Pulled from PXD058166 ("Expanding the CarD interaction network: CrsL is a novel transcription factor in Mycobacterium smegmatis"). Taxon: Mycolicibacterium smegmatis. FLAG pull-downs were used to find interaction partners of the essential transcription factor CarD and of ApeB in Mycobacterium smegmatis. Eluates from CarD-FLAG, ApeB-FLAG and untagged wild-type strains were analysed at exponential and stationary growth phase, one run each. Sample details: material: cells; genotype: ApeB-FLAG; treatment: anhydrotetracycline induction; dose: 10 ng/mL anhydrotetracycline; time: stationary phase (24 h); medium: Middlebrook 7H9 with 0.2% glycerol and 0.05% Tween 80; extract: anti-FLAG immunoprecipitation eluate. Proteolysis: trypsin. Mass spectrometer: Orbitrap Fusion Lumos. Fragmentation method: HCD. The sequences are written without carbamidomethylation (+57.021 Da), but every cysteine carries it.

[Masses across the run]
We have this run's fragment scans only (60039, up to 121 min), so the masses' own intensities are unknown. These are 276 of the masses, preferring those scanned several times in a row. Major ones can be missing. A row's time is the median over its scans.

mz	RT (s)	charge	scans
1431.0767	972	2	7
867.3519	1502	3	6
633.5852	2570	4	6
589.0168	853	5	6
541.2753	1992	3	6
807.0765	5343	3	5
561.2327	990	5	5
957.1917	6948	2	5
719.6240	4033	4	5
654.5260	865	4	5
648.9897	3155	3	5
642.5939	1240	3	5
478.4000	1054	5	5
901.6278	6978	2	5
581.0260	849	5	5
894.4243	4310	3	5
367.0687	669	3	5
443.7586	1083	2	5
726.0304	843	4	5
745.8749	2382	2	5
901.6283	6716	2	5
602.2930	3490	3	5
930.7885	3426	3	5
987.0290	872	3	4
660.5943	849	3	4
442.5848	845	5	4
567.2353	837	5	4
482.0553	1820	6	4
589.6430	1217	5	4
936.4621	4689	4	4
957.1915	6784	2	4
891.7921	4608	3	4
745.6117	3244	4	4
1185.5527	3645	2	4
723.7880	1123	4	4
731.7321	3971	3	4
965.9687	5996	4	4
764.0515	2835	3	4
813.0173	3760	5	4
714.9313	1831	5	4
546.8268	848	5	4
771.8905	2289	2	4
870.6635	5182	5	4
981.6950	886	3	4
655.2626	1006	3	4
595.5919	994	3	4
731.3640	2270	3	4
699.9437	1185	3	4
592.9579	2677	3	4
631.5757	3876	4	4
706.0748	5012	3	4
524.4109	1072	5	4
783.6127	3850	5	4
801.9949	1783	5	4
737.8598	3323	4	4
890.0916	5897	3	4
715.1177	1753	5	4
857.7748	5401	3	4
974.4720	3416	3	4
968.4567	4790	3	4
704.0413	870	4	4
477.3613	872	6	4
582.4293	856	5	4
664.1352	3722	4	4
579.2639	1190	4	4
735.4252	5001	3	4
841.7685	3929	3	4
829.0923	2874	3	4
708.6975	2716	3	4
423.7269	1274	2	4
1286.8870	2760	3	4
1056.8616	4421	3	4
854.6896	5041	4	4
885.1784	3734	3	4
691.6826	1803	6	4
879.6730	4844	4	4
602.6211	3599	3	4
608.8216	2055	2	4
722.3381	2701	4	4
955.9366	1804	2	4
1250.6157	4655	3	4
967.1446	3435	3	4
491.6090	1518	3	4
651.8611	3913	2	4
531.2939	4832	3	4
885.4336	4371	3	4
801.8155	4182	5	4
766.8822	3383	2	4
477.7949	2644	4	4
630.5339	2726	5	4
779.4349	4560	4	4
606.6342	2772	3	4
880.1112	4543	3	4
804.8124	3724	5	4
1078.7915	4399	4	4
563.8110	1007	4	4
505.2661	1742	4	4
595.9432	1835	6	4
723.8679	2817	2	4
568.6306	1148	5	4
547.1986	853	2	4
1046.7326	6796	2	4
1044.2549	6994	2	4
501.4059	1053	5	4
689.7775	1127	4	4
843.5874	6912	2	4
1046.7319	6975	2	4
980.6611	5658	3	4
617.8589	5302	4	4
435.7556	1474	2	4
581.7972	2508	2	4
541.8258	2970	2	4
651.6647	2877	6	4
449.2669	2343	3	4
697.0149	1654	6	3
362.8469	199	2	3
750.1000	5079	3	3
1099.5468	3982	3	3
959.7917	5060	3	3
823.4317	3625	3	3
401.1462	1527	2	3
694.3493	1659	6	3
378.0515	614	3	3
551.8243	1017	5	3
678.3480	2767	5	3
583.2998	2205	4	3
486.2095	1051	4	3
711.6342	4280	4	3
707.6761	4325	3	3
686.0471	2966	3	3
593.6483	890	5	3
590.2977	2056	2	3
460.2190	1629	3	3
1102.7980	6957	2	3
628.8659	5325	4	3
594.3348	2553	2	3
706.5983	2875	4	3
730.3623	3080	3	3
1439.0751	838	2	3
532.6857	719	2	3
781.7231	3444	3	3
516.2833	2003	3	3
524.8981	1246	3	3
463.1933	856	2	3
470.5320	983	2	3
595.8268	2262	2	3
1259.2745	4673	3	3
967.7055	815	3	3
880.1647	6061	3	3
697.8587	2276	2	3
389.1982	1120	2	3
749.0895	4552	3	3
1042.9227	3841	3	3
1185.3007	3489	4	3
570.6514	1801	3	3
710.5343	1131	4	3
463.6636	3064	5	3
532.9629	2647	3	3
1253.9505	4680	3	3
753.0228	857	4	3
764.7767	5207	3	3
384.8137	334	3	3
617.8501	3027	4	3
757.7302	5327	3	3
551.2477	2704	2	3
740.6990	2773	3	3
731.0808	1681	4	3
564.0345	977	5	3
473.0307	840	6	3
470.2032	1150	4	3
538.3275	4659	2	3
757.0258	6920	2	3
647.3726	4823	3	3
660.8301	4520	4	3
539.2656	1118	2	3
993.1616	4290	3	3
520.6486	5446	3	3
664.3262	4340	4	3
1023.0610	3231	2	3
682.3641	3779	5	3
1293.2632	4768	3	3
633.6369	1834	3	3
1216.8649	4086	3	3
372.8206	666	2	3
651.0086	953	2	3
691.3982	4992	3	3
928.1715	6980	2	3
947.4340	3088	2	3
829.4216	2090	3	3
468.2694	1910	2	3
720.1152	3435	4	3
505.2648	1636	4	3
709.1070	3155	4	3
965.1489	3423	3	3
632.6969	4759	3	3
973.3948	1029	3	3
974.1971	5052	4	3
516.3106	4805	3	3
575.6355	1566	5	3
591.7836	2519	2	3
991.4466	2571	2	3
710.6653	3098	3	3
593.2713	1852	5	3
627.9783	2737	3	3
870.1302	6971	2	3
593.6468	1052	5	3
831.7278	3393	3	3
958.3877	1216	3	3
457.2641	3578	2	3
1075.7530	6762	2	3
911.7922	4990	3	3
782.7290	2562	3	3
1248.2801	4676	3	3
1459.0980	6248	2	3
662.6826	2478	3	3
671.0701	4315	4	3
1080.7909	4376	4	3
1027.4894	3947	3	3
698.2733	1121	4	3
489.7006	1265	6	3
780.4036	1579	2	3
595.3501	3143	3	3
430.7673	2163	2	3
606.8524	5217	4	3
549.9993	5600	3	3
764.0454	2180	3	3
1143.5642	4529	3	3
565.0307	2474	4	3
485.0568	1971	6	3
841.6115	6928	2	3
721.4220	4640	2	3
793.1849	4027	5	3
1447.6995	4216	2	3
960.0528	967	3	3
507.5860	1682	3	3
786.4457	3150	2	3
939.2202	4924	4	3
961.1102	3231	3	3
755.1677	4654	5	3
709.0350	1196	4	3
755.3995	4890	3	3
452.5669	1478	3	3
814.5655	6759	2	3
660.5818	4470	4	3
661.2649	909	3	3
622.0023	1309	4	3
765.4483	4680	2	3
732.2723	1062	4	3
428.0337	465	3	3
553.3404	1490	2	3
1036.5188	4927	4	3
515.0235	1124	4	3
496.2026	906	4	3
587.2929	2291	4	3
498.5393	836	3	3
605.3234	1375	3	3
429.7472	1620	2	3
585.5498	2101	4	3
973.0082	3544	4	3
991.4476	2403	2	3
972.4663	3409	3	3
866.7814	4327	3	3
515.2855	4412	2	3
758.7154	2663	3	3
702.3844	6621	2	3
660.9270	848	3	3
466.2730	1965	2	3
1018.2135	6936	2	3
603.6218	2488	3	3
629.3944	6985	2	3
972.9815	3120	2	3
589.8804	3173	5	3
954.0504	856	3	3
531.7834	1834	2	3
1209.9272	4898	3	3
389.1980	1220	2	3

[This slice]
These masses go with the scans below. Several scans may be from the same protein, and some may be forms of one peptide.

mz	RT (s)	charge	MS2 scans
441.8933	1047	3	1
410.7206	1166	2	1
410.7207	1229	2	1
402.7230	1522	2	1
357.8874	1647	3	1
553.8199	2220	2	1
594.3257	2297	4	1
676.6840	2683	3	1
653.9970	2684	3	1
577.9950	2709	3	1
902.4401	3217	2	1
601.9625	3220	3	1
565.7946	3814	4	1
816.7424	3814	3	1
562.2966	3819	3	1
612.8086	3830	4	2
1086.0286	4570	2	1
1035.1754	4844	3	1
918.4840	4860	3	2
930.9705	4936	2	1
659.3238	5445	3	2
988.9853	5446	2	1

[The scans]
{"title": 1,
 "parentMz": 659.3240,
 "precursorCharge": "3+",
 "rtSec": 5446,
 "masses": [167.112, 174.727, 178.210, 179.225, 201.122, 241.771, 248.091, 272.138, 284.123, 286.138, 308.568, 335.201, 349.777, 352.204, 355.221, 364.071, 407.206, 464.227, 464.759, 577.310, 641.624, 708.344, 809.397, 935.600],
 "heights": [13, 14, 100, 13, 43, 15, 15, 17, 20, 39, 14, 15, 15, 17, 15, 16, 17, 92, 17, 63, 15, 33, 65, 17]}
Sequences that fit:
1. DLGLDWPADALTMIGMTR | good
Source protein: Rmt4 (rmt4, Q2YHI1)
Marked peaks: 201.122: a_2+; 284.123: int. PAD; 286.138: b_3+; 407.206: y_3+; 464.227: y_4+; 577.310: y_5+; 708.344: y_6+; 809.397: y_7+

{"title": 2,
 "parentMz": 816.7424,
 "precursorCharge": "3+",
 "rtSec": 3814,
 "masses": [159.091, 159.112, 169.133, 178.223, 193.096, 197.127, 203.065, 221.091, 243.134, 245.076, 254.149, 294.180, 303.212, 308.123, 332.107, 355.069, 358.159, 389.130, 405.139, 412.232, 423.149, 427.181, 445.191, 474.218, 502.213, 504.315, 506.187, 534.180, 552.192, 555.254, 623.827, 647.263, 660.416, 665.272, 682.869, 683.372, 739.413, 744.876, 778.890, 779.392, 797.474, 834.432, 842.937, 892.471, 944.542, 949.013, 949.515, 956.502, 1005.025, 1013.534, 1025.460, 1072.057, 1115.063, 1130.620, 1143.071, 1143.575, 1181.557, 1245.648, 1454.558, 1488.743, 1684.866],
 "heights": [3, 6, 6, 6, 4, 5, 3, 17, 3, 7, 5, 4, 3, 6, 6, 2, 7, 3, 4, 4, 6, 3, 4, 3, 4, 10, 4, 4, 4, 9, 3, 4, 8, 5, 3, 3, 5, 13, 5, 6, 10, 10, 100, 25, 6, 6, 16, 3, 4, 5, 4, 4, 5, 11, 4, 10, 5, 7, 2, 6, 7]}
Sequences that fit:
1. YGSDELVPVGWDWFHRPLFK | firm
Source protein: Rmt4 (rmt4, Q2YHI1)
Marked peaks: 159.091: Imm-W; 169.133: int. VP-CO; 193.096: a_2+; 197.127: int. VP; 203.065: int. SD; 221.091: b_2+; 243.134: int. EL; 245.076: int. DE; 254.149: int. PVG; 294.180: y_2+; 308.123: b_3+; 332.107: int. SDE; 358.159: int. DEL; 389.130: int. GSDE; 405.139: b_4-H2O+; 423.149: b_4+; 445.191: int. SDEL; 504.315: y_4+; 534.180: b_5-H2O+; 552.192: b_5+; 555.254: int. PVGWD; 647.263: b_6-H2O+; 660.416: y_5+; 665.272: b_6+; 744.876: y_11++; 797.474: y_6+; 842.937: y_13++; 892.471: y_14++; 944.542: y_7+; 949.013: y_15++; 1005.025: y_16-NH3++; 1013.534: y_16++; 1130.620: y_8+; 1143.071: y_19++; 1143.575: y_19++ isotope; 1245.648: y_9+; 1488.743: y_11+; 1684.866: y_13+

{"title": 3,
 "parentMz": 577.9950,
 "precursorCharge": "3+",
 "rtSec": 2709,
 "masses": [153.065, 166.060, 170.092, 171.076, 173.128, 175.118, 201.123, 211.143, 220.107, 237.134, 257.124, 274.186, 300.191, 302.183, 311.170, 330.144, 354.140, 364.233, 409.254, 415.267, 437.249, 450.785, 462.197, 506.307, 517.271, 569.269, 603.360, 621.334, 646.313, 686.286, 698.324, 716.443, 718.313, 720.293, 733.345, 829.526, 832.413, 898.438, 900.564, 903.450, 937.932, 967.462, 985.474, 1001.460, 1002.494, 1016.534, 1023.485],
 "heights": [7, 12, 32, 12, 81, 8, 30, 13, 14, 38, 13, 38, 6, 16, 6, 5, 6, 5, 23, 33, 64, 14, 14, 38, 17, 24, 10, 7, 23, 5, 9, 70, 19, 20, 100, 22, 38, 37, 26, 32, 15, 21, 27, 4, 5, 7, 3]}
Sequences that fit:
1. LHLAAPILAVSEQDVR | firm
Source protein: Rmt4 (rmt4, Q2YHI1)
Marked peaks: 175.118: y_1+; 211.143: int. PI; 274.186: y_2+; 302.183: b_6++; 364.233: b_3+; 415.267: b_8++; 450.785: b_9++; 506.307: b_5+; 517.271: y_4+; 603.360: b_6+; 646.313: y_5+; 716.443: b_7+; 733.345: y_6+; 829.526: b_8+; 832.413: y_7+; 900.564: b_9+; 903.450: y_8+; 1016.534: y_9+

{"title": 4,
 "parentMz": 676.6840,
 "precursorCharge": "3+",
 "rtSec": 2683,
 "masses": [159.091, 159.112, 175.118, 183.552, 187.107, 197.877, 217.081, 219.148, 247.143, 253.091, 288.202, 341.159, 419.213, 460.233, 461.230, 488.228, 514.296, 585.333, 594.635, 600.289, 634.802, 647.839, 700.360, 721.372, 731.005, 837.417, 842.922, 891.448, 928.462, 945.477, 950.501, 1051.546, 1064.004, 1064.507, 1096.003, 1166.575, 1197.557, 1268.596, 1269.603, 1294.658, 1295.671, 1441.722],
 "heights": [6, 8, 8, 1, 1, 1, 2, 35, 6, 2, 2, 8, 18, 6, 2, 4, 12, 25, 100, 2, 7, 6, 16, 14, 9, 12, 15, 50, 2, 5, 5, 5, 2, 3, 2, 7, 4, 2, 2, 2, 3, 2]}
Sequences that fit:
1. FVPGWFKDTLHDAPIER | firm
Source protein: Rmt4 (rmt4, Q2YHI1)
Marked peaks: 159.091: Imm-W; 175.118: y_1+; 217.081: int. DT; 219.148: a_2+; 247.143: b_2+; 253.091: int. HD; 341.159: int. PGW; 419.213: y_7++; 488.228: int. PGWF; 514.296: y_4+; 585.333: y_5+; 594.635: y_15+++; 647.839: y_11++; 700.360: y_6+; 721.372: y_12++; 837.417: y_7+; 842.922: y_14++; 891.448: y_15++; 950.501: y_8+; 1051.546: y_9+; 1166.575: y_10+; 1294.658: y_11+; 1295.671: y_11+ isotope

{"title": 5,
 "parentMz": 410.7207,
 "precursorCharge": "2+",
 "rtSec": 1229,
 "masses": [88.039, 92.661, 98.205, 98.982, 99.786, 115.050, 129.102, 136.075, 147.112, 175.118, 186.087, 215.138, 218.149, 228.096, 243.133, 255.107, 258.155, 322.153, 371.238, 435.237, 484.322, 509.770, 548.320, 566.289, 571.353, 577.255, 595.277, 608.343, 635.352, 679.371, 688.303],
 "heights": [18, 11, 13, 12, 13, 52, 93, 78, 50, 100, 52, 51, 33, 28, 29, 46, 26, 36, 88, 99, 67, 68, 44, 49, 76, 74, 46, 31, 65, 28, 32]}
Sequences that fit:
1. GGASILM(+15.99)R | firm
Source protein: Rmt4 (rmt4, Q2YHI1)
Marked peaks: 115.050: b_2+; 175.118: y_1+; 186.087: b_3+; 255.107: b_4-H2O+; 258.155: y_2-CH4SO+; 322.153: y_2+; 371.238: y_3-CH4SO+; 435.237: y_3+; 484.322: y_4-CH4SO+; 548.320: y_4+; 571.353: y_5-CH4SO+; 635.352: y_5+

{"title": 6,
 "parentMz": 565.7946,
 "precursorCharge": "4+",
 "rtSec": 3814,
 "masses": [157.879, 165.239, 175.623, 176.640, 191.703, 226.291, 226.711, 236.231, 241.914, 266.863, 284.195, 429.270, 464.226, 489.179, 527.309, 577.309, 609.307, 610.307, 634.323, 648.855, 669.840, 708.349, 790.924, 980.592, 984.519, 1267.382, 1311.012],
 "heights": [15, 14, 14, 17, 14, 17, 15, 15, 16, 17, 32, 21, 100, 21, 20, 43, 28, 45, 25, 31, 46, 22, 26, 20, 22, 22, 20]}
Relative to scan 1, this peptide measures about 284.20 Da heavier. The peaks in common include scan 1's y_4+, y_5+ and y_6+.
Sequences that fit:
1. KRDLGLDWPADALTMIGMTR | good
Source protein: Rmt4 (rmt4, Q2YHI1)
Marked peaks: 284.195: int. LGL; 464.226: y_4+; 577.309: y_5+; 634.323: b_11++; 669.840: b_12++; 708.349: y_6+; 984.519: b_8+

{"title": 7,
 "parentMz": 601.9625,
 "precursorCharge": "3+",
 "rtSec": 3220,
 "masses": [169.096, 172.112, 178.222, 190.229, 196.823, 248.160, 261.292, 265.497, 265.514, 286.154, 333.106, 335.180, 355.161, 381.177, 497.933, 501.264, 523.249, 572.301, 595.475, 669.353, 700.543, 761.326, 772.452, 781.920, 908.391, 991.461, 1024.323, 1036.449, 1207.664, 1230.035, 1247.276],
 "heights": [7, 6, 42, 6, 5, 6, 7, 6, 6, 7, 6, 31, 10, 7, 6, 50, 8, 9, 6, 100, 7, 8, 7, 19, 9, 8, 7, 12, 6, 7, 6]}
Sequences that fit:
1. VWLCDSFAGVPAPDAAK | good
Source protein: Rmt4 (rmt4, Q2YHI1)
Marked peaks: 169.096: int. PA; 286.154: b_2+; 335.180: y_7++; 355.161: int. APDA; 381.177: int. PAPD; 501.264: y_5+; 523.249: int. PAPDAA; 572.301: y_6+; 669.353: y_7+; 761.326: b_6+; 908.391: b_7+; 1036.449: b_9+

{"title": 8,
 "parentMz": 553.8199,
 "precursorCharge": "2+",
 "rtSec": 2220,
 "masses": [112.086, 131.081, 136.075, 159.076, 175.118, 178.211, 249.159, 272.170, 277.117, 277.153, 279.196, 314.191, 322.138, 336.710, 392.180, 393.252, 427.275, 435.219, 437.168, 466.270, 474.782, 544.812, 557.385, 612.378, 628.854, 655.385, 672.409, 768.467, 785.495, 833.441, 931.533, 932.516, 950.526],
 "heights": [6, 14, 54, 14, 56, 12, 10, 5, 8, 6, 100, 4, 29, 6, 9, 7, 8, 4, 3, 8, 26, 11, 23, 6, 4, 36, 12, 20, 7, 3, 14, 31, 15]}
Sequences that fit:
1. SAYLDLLRR | firm
Source protein: Rmt4 (rmt4, Q2YHI1)
Marked peaks: 112.086: Imm-R-NH3; 131.081: a_2+; 136.075: Imm-Y; 159.076: b_2+; 175.118: y_1+; 249.159: int. YL-CO; 277.153: int. YL; 279.196: y_4++; 314.191: y_2-NH3+; 322.138: b_3+; 336.710: y_5++; 392.180: int. YLD; 393.252: y_6++; 427.275: y_3-NH3+; 435.219: b_4+; 466.270: y_7-NH3++; 474.782: y_7++; 544.812: parent-H2O++; 557.385: y_4+; 655.385: y_5-NH3+; 672.409: y_5+; 768.467: y_6-NH3+; 785.495: y_6+; 931.533: y_7-NH3+; 932.516: b_8+

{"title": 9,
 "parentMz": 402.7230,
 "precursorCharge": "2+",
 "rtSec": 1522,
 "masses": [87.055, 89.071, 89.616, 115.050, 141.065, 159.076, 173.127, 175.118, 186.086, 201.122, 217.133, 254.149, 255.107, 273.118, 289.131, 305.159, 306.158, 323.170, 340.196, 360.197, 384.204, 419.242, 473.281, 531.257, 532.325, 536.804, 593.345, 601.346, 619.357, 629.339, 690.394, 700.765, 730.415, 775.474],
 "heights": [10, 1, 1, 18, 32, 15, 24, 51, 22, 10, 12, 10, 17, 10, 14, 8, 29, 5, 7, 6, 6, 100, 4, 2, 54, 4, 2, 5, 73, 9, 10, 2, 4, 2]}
Compared with scan 5, the neutral mass is about 16.00 Da lighter. Recurring here: scan 5's b_2+, b_3+ and y_1+. Shifted by that mass: that scan's y_2+ to 306.158, y_3+ to 419.242, y_4+ to 532.325, y_5+ to 619.357.
Sequences that fit:
1. GGASILMR | firm
Source protein: Rmt4 (rmt4, Q2YHI1)
Marked peaks: 87.055: a_2+; 115.050: b_2+; 141.065: int. AS-H2O; 159.076: int. AS; 173.127: int. SI-CO; 175.118: y_1+; 186.086: b_3+; 201.122: int. SI; 255.107: b_4-H2O+; 273.118: b_4+; 289.131: y_2-NH3+; 306.158: y_2+; 419.242: y_3+; 532.325: y_4+; 601.346: y_5-H2O+; 619.357: y_5+; 690.394: y_6+

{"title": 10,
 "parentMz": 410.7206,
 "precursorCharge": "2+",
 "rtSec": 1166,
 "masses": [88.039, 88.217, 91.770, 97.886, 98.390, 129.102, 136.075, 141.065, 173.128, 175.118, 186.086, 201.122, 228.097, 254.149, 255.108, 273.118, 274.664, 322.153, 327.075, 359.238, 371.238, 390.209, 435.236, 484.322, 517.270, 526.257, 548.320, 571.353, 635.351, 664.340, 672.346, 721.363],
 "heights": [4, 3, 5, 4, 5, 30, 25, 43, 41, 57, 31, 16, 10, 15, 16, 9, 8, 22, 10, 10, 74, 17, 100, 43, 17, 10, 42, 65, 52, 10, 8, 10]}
The same precursor as scan 5. The peaks in common include that scan's b_3+, y_1+, y_2+, y_3+, y_4+ and y_5+.
Sequences that fit:
1. GGASILM(+15.99)R | firm
Source protein: Rmt4 (rmt4, Q2YHI1)
Marked peaks: 173.128: int. SI-CO; 175.118: y_1+; 186.086: b_3+; 201.122: int. SI; 255.108: b_4-H2O+; 273.118: b_4+; 274.664: y_4++; 322.153: y_2+; 371.238: y_3-CH4SO+; 435.236: y_3+; 484.322: y_4-CH4SO+; 548.320: y_4+; 571.353: y_5-CH4SO+; 635.351: y_5+

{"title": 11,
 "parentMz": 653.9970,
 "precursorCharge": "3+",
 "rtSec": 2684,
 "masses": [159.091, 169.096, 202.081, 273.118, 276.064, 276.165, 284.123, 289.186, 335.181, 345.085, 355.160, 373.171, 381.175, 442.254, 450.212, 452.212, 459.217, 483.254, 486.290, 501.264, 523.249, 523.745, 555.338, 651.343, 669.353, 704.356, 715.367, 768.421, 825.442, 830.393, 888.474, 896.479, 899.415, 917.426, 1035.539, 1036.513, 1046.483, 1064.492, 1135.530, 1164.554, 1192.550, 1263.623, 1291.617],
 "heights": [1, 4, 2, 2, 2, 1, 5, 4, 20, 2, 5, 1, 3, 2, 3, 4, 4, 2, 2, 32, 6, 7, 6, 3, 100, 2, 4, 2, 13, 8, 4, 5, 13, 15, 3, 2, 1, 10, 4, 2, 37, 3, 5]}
Compared with scan 7, the neutral mass is about 156.10 Da heavier. The peaks in common include scan 7's y_5+, y_7+ and y_7++. Moved by the same mass: that scan's b_2+ to 442.254 (b_3+ here), b_6+ to 917.426 (b_7+ here), b_7+ to 1064.492 (b_8+ here), b_9+ to 1192.550 (b_10+ here).
Sequences that fit:
1. RVWLCDSFAGVPAPDAAK | firm
Source protein: Rmt4 (rmt4, Q2YHI1)
Marked peaks: 159.091: Imm-W; 169.096: int. PA; 276.064: int. CD; 284.123: int. APD; 289.186: y_3+; 335.181: y_7++; 355.160: int. APDA; 381.175: int. PAPD; 442.254: b_3+; 450.212: b_7-H2O++; 452.212: int. PAPDA; 459.217: b_7++; 483.254: y_5-H2O+; 501.264: y_5+; 523.249: int. PAPDAA; 523.745: b_8-H2O++; 555.338: b_4+; 651.343: y_7-H2O+; 669.353: y_7+; 715.367: b_5+; 768.421: y_8+; 825.442: y_9+; 830.393: b_6+; 896.479: y_10+; 899.415: b_7-H2O+; 917.426: b_7+; 1046.483: b_8-H2O+; 1064.492: b_8+; 1135.530: b_9+; 1164.554: a_10+; 1192.550: b_10+; 1263.623: a_11+; 1291.617: b_11+

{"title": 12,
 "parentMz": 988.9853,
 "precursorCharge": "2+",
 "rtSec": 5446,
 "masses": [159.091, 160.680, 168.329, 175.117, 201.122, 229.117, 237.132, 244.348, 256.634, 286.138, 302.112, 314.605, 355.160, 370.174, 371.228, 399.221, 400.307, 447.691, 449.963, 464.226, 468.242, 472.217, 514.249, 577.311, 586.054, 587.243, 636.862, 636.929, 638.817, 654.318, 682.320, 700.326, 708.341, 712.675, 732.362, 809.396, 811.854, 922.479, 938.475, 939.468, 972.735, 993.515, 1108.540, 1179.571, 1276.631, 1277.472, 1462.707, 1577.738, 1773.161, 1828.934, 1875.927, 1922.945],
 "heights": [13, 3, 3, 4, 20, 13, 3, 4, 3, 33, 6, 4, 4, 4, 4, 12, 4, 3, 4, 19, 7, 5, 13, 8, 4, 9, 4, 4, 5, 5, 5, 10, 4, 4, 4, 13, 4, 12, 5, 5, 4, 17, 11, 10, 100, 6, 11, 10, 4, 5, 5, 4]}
Sequences that fit:
1. DLGLDWPADALTMIGMTR picked at isotope +1 | firm
Source protein: Rmt4 (rmt4, Q2YHI1)
Marked peaks: 159.091: Imm-W; 175.117: y_1+; 201.122: a_2+; 229.117: b_2+; 286.138: b_3+; 302.112: int. DW; 355.160: int. PADA; 371.228: a_4+; 399.221: b_4+; 464.226: y_4+; 468.242: int. PADAL; 472.217: int. GLDW; 514.249: b_5+; 577.311: y_5+; 638.817: y_12++; 682.320: b_6-H2O+; 700.326: b_6+; 809.396: y_7+; 922.479: y_8+; 993.515: y_9+; 1108.540: y_10+; 1179.571: y_11+; 1276.631: y_12+; 1462.707: y_13+; 1577.738: y_14+

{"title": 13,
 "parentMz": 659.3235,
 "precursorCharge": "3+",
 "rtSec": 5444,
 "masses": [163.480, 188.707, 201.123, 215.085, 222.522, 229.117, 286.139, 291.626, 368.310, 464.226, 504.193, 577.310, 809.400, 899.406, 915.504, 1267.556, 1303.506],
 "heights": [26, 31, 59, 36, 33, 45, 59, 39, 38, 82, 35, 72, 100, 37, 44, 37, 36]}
Same precursor as scan 1 and at about the same time. Shared peaks include that scan's b_3+, y_4+, y_5+ and y_7+.
Sequences that fit:
1. DLGLDWPADALTMIGMTR | good
Source protein: Rmt4 (rmt4, Q2YHI1)
Marked peaks: 201.123: a_2+; 229.117: b_2+; 286.139: b_3+; 464.226: y_4+; 577.310: y_5+; 809.400: y_7+

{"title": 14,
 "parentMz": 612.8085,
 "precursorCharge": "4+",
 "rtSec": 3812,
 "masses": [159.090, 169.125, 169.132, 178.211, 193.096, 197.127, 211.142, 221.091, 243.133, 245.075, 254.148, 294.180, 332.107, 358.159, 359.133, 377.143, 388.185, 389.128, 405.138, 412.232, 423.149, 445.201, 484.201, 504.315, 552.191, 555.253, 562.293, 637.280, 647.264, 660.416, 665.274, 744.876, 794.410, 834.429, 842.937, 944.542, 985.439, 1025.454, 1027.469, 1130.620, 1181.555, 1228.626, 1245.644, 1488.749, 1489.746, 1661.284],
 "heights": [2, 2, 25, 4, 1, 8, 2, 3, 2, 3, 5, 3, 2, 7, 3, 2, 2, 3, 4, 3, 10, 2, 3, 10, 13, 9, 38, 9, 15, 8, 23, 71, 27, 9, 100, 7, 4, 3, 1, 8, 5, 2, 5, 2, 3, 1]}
Same neutral mass as scan 2, at another charge and at about the same time. Shared peaks include that scan's y_4+, y_5+, y_7+, y_8+, y_9+, y_11+, y_11++ and y_13++.
Sequences that fit:
1. YGSDELVPVGWDWFHRPLFK | firm
Source protein: Rmt4 (rmt4, Q2YHI1)
Marked peaks: 159.090: Imm-W; 169.132: int. VP-CO; 193.096: a_2+; 197.127: int. VP; 211.142: int. PL; 221.091: b_2+; 243.133: int. EL; 245.075: int. DE; 254.148: int. PVG; 294.180: y_2+; 332.107: int. SDE; 358.159: int. DEL; 359.133: int. GWD; 389.128: int. GSDE; 405.138: b_4-H2O+; 423.149: b_4+; 504.315: y_4+; 552.191: b_5+; 555.253: int. PVGWD; 562.293: y_13+++; 637.280: a_6+; 647.264: b_6-H2O+; 660.416: y_5+; 665.274: b_6+; 744.876: y_11++; 794.410: y_12++; 834.429: y_13-NH3++; 842.937: y_13++; 944.542: y_7+; 1130.620: y_8+; 1228.626: y_9-NH3+; 1245.644: y_9+; 1488.749: y_11+; 1489.746: y_11+ isotope

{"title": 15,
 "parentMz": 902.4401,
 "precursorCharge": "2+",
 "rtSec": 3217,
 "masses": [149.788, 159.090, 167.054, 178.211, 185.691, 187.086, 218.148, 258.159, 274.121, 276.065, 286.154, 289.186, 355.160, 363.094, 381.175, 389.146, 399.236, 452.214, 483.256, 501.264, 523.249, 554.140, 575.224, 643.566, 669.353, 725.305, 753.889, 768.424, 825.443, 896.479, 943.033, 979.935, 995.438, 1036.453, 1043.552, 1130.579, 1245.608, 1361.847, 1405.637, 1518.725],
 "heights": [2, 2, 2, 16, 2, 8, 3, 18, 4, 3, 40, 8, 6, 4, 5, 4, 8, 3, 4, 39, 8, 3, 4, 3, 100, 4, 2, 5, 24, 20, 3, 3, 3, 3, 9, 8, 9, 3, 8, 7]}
Same neutral mass as scan 7, at another charge and at about the same time. Recurring here: scan 7's b_2+, b_9+, y_5+ and y_7+.
Sequences that fit:
1. VWLCDSFAGVPAPDAAK | firm
Source protein: Rmt4 (rmt4, Q2YHI1)
Marked peaks: 159.090: Imm-W; 218.148: y_2+; 258.159: a_2+; 274.121: int. LC; 276.065: int. CD; 286.154: b_2+; 289.186: y_3+; 355.160: int. APDA; 363.094: int. CDS; 381.175: int. PAPD; 389.146: int. LCD; 399.236: b_3+; 452.214: int. PAPDA; 483.256: y_5-H2O+; 501.264: y_5+; 523.249: int. PAPDAA; 575.224: int. WLCD; 669.353: y_7+; 768.424: y_8+; 825.443: y_9+; 896.479: y_10+; 1036.453: b_9+; 1043.552: y_11+; 1130.579: y_12+; 1245.608: y_13+; 1405.637: y_14+; 1518.725: y_15+

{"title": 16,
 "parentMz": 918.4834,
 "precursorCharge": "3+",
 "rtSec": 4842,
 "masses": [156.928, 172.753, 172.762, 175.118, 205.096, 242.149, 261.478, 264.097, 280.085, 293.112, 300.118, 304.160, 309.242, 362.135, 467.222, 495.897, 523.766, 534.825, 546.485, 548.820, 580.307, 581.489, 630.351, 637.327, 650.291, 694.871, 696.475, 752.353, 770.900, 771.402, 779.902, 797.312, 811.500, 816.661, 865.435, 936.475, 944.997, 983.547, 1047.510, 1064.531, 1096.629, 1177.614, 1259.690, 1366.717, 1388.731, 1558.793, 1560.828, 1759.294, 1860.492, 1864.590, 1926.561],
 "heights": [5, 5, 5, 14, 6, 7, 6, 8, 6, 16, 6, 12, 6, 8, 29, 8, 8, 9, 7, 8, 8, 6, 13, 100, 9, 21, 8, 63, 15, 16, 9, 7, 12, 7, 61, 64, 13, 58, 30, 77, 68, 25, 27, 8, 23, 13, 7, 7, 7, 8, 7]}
Sequences that fit:
1. ISILRLDGDLYESTIQALDGLYER | firm
Source protein: Rmt4 (rmt4, Q2YHI1)
Marked peaks: 175.118: y_1+; 242.149: int. IQ; 293.112: int. YE; 304.160: y_2+; 467.222: y_3+; 523.766: y_9-H2O++; 548.820: b_10++; 580.307: y_4+; 630.351: b_11++; 637.327: y_5+; 694.871: b_12++; 696.475: b_6+; 752.353: y_6+; 779.902: b_14-H2O++; 811.500: b_7+; 865.435: y_7+; 936.475: y_8+; 944.997: b_17++; 983.547: b_9+; 1047.510: y_9-NH3+; 1064.531: y_9+; 1096.629: b_10+; 1177.614: y_10+; 1259.690: b_11+; 1388.731: b_12+; 1558.793: b_14-H2O+

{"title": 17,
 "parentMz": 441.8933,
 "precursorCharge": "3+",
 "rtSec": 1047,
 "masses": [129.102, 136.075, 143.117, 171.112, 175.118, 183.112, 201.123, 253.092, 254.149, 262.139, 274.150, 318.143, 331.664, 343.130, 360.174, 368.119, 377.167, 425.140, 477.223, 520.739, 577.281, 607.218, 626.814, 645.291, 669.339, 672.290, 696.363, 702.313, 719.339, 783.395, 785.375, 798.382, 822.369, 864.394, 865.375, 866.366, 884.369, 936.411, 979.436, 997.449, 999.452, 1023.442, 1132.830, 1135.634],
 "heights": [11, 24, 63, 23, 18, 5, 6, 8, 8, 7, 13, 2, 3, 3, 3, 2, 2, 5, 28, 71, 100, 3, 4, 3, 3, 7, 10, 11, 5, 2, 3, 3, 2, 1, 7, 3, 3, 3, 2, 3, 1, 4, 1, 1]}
Sequences that fit:
1. AVLSAYGDESRR | firm
Source protein: Rmt4 (rmt4, Q2YHI1)
Marked peaks: 136.075: Imm-Y; 143.117: a_2+; 171.112: b_2+; 175.118: y_1+; 183.112: int. LS-H2O; 201.123: int. LS; 274.150: y_4++; 331.664: y_5++; 360.174: y_6++; 477.223: y_8++; 520.739: y_9++; 577.281: y_10++; 626.814: y_11++; 645.291: y_5-NH3+; 702.313: y_6-NH3+; 719.339: y_6+; 864.394: y_7-H2O+; 865.375: y_7-NH3+; 936.411: y_8-NH3+; 1023.442: y_9-NH3+

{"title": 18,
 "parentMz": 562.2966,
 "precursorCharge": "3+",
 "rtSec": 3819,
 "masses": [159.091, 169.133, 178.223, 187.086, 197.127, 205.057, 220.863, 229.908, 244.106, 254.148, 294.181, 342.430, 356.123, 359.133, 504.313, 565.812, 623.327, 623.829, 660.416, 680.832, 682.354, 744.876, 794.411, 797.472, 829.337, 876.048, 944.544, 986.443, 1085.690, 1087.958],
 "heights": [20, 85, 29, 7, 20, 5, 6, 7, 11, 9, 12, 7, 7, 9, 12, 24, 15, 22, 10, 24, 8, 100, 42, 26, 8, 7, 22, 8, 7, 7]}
Compared with scan 14, this peptide measures about 763.34 Da lighter. Shared peaks include scan 14's y_2+, y_4+, y_5+, y_7+, y_11++ and y_12++.
Sequences that fit:
1. PVGWDWFHRPLFK | firm
Source protein: Rmt4 (rmt4, Q2YHI1)
Marked peaks: 159.091: Imm-W; 169.133: a_2+; 197.127: b_2+; 244.106: int. GW; 254.148: b_3+; 294.181: y_2+; 359.133: int. GWD; 504.313: y_4+; 565.812: y_8++; 623.327: y_9++; 623.829: y_9++ isotope; 660.416: y_5+; 744.876: y_11++; 794.411: y_12++; 797.472: y_6+; 944.544: y_7+

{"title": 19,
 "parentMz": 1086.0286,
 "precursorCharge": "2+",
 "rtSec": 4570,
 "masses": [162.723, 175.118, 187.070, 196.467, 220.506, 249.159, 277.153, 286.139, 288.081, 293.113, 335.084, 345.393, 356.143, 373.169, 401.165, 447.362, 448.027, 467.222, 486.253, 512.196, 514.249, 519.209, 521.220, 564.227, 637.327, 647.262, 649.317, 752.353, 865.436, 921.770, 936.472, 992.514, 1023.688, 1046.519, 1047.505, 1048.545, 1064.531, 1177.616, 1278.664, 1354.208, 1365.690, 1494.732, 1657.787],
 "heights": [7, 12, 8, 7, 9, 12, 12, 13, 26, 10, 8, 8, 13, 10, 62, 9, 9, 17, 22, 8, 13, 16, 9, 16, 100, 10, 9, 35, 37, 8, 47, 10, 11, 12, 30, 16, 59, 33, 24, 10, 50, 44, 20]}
Compared with scan 16, the neutral mass is about 582.39 Da lighter. Recurring here: that scan's y_1+, y_3+, y_5+, y_6+, y_7+, y_8+, y_9+ and y_10+. Shifted by that mass: scan 16's b_9+ to 401.165 (b_4+ here), b_10+ to 514.249 (b_5+ here).
Sequences that fit:
1. LDGDLYESTIQALDGLYER | firm
Source protein: Rmt4 (rmt4, Q2YHI1)
Marked peaks: 175.118: y_1+; 249.159: int. LY-CO; 277.153: int. LY; 286.139: b_3+; 288.081: int. DGD; 293.113: int. YE; 373.169: a_4+; 401.165: b_4+; 467.222: y_3+; 486.253: a_5+; 514.249: b_5+; 521.220: int. DLYE; 637.327: y_5+; 752.353: y_6+; 865.436: y_7+; 936.472: y_8+; 1046.519: y_9-H2O+; 1047.505: y_9-NH3+; 1064.531: y_9+; 1177.616: y_10+; 1278.664: y_11+; 1365.690: y_12+; 1494.732: y_13+; 1657.787: y_14+

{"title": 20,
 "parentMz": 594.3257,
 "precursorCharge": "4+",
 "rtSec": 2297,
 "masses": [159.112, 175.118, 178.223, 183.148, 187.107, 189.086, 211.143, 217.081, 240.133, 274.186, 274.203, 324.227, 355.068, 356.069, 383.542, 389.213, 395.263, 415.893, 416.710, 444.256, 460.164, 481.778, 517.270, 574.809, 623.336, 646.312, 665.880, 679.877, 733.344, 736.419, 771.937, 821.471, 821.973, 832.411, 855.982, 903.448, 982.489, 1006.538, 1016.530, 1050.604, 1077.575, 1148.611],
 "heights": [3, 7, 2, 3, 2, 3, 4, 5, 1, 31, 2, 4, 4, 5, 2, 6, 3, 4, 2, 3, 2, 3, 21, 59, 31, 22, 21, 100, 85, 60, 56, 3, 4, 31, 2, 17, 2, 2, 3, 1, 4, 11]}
Compared with scan 3, this peptide measures about 642.31 Da heavier. Shared peaks include scan 3's y_1+, y_2+, y_4+, y_5+, y_6+, y_7+, y_8+ and y_9+. Moved by the same mass, divided by the ion's charge: that scan's b_3+ to 1006.538 (b_9+ here), b_5+ to 1148.611 (b_11+ here), b_6++ to 623.336 (b_12++ here), b_8++ to 736.419 (b_14++ here), b_9++ to 771.937 (b_15++ here).
Sequences that fit:
1. ADKGDRLHLAAPILAVSEQDVR | firm
Source protein: Rmt4 (rmt4, Q2YHI1)
Marked peaks: 159.112: int. VS-CO; 175.118: y_1+; 183.148: int. PI-CO; 187.107: int. VS; 189.086: int. SE-CO; 211.143: int. PI; 217.081: int. SE; 240.133: int. AAP; 274.186: y_2+; 324.227: int. PIL; 383.542: b_11+++; 389.213: y_3+; 395.263: int. APIL; 415.893: b_12+++; 416.710: y_7++; 460.164: int. SEQD; 517.270: y_4+; 574.809: b_11++; 623.336: b_12++; 646.312: y_5+; 679.877: b_13++; 733.344: y_6+; 736.419: b_14++; 771.937: b_15++; 821.471: b_16++; 821.973: b_16++ isotope; 832.411: y_7+; 855.982: b_17-H2O++; 903.448: y_8+; 1006.538: b_9+; 1016.530: y_9+; 1077.575: b_10+; 1148.611: b_11+

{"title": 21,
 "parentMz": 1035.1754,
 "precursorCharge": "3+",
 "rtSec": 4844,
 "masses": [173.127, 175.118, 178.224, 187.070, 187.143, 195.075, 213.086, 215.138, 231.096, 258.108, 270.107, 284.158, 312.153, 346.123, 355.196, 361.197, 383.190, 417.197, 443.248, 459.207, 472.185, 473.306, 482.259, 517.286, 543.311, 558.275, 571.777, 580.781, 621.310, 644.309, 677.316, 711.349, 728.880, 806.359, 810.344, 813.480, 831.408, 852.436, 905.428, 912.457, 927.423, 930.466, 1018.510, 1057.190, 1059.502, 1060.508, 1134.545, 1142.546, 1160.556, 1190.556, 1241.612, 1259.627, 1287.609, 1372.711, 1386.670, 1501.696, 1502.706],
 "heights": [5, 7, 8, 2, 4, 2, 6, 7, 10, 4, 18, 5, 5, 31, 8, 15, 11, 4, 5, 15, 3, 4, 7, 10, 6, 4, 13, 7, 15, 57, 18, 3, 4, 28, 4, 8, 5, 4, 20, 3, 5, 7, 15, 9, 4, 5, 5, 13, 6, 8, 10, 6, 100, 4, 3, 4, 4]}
Sequences that fit:
1. LTSLQQCVETVITEDVPGDLVECGVWR | firm
Source protein: Rmt4 (rmt4, Q2YHI1)
Marked peaks: 175.118: y_1+; 187.143: a_2+; 213.086: int. ET-H2O; 215.138: b_2+; 231.096: int. ET; 270.107: int. PGD; 284.158: b_3-H2O+; 312.153: int. DVP; 346.123: int. TED; 361.197: y_2+; 383.190: int. PGDL; 443.248: int. ETVI; 459.207: int. ITED; 482.259: int. PGDLV; 517.286: y_4+; 543.311: b_5+; 644.309: y_11++; 677.316: y_5+; 806.359: y_6+; 905.428: y_7+; 912.457: b_8-H2O+; 930.466: b_8+; 1018.510: y_8+; 1059.502: b_9+; 1060.508: b_9+ isotope; 1142.546: b_10-H2O+; 1160.556: b_10+; 1190.556: y_10+; 1241.612: b_11-H2O+; 1259.627: b_11+; 1287.609: y_11+; 1372.711: b_12+; 1386.670: y_12+; 1501.696: y_13+; 1502.706: y_13+ isotope

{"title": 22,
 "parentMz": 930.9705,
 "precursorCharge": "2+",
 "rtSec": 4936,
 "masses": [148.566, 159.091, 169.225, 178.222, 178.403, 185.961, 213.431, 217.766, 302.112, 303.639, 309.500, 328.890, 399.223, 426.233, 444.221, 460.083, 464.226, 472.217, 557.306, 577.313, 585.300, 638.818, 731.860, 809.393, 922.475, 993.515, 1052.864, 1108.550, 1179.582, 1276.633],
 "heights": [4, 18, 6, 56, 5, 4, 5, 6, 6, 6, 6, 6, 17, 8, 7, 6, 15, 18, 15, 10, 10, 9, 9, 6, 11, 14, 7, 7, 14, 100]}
Relative to scan 13, this peptide measures about 115.02 Da lighter. The peaks in common include that scan's y_4+, y_5+ and y_7+.
Sequences that fit:
1. LGLDWPADALTMIGMTR | firm
Source protein: Rmt4 (rmt4, Q2YHI1)
Marked peaks: 159.091: Imm-W; 302.112: int. DW; 399.223: b_4+; 464.226: y_4+; 472.217: int. GLDW; 557.306: a_5+; 577.313: y_5+; 585.300: b_5+; 638.818: y_12++; 731.860: y_13++; 809.393: y_7+; 922.475: y_8+; 993.515: y_9+; 1108.550: y_10+; 1179.582: y_11+; 1276.633: y_12+

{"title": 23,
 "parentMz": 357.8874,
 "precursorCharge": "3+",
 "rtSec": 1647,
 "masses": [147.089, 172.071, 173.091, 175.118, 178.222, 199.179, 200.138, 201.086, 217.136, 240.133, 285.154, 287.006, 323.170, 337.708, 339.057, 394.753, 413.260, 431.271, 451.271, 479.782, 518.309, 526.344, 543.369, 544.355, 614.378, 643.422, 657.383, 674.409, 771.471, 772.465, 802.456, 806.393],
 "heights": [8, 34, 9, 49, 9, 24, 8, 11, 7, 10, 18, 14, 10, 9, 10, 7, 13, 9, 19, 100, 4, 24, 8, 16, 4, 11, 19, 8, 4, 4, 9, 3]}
Sequences that fit:
1. IGNLMLVRR | firm
Source protein: Rmt4 (rmt4, Q2YHI1)
Marked peaks: 172.071: int. GN; 175.118: y_1+; 285.154: b_3+; 337.708: y_5++; 413.260: y_3-NH3+; 451.271: y_7++; 479.782: y_8++; 526.344: y_4-NH3+; 543.369: y_4+; 657.383: y_5-NH3+; 674.409: y_5+

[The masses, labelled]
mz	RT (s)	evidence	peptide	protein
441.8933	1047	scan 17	AVLSAYGDESRR	rmt4
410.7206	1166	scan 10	GGASILM(+15.99)R	rmt4
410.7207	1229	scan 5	GGASILM(+15.99)R	rmt4
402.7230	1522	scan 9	GGASILMR	rmt4
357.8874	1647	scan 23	IGNLMLVRR	rmt4
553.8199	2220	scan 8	SAYLDLLRR	rmt4
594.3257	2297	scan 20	ADKGDRLHLAAPILAVSEQDVR	rmt4
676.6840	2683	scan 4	FVPGWFKDTLHDAPIER	rmt4
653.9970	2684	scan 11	RVWLCDSFAGVPAPDAAK	rmt4
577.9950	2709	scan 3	LHLAAPILAVSEQDVR	rmt4
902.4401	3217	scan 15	VWLCDSFAGVPAPDAAK	rmt4
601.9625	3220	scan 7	VWLCDSFAGVPAPDAAK	rmt4
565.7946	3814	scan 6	KRDLGLDWPADALTMIGMTR	rmt4
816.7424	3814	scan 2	YGSDELVPVGWDWFHRPLFK	rmt4
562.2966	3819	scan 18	PVGWDWFHRPLFK	rmt4
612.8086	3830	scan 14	YGSDELVPVGWDWFHRPLFK	rmt4
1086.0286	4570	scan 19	LDGDLYESTIQALDGLYER	rmt4
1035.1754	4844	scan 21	LTSLQQCVETVITEDVPGDLVECGVWR	rmt4
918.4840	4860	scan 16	ISILRLDGDLYESTIQALDGLYER	rmt4
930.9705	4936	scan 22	LGLDWPADALTMIGMTR	rmt4
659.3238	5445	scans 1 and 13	DLGLDWPADALTMIGMTR	rmt4
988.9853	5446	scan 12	DLGLDWPADALTMIGMTR picked at isotope +1	rmt4

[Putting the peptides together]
- Scans 1, 2, 3, 4, 5, 6, 7, 8, 9, 10, 11, 12, 13, 14, 15, 16, 17, 18, 19, 20, 21, 22 and 23: 17 peptides of Rmt4 (rmt4, Q2YHI1). These scans cover residues 8-16, 21-49, 56-139, 142-163 and 178-218 of its 266 residues.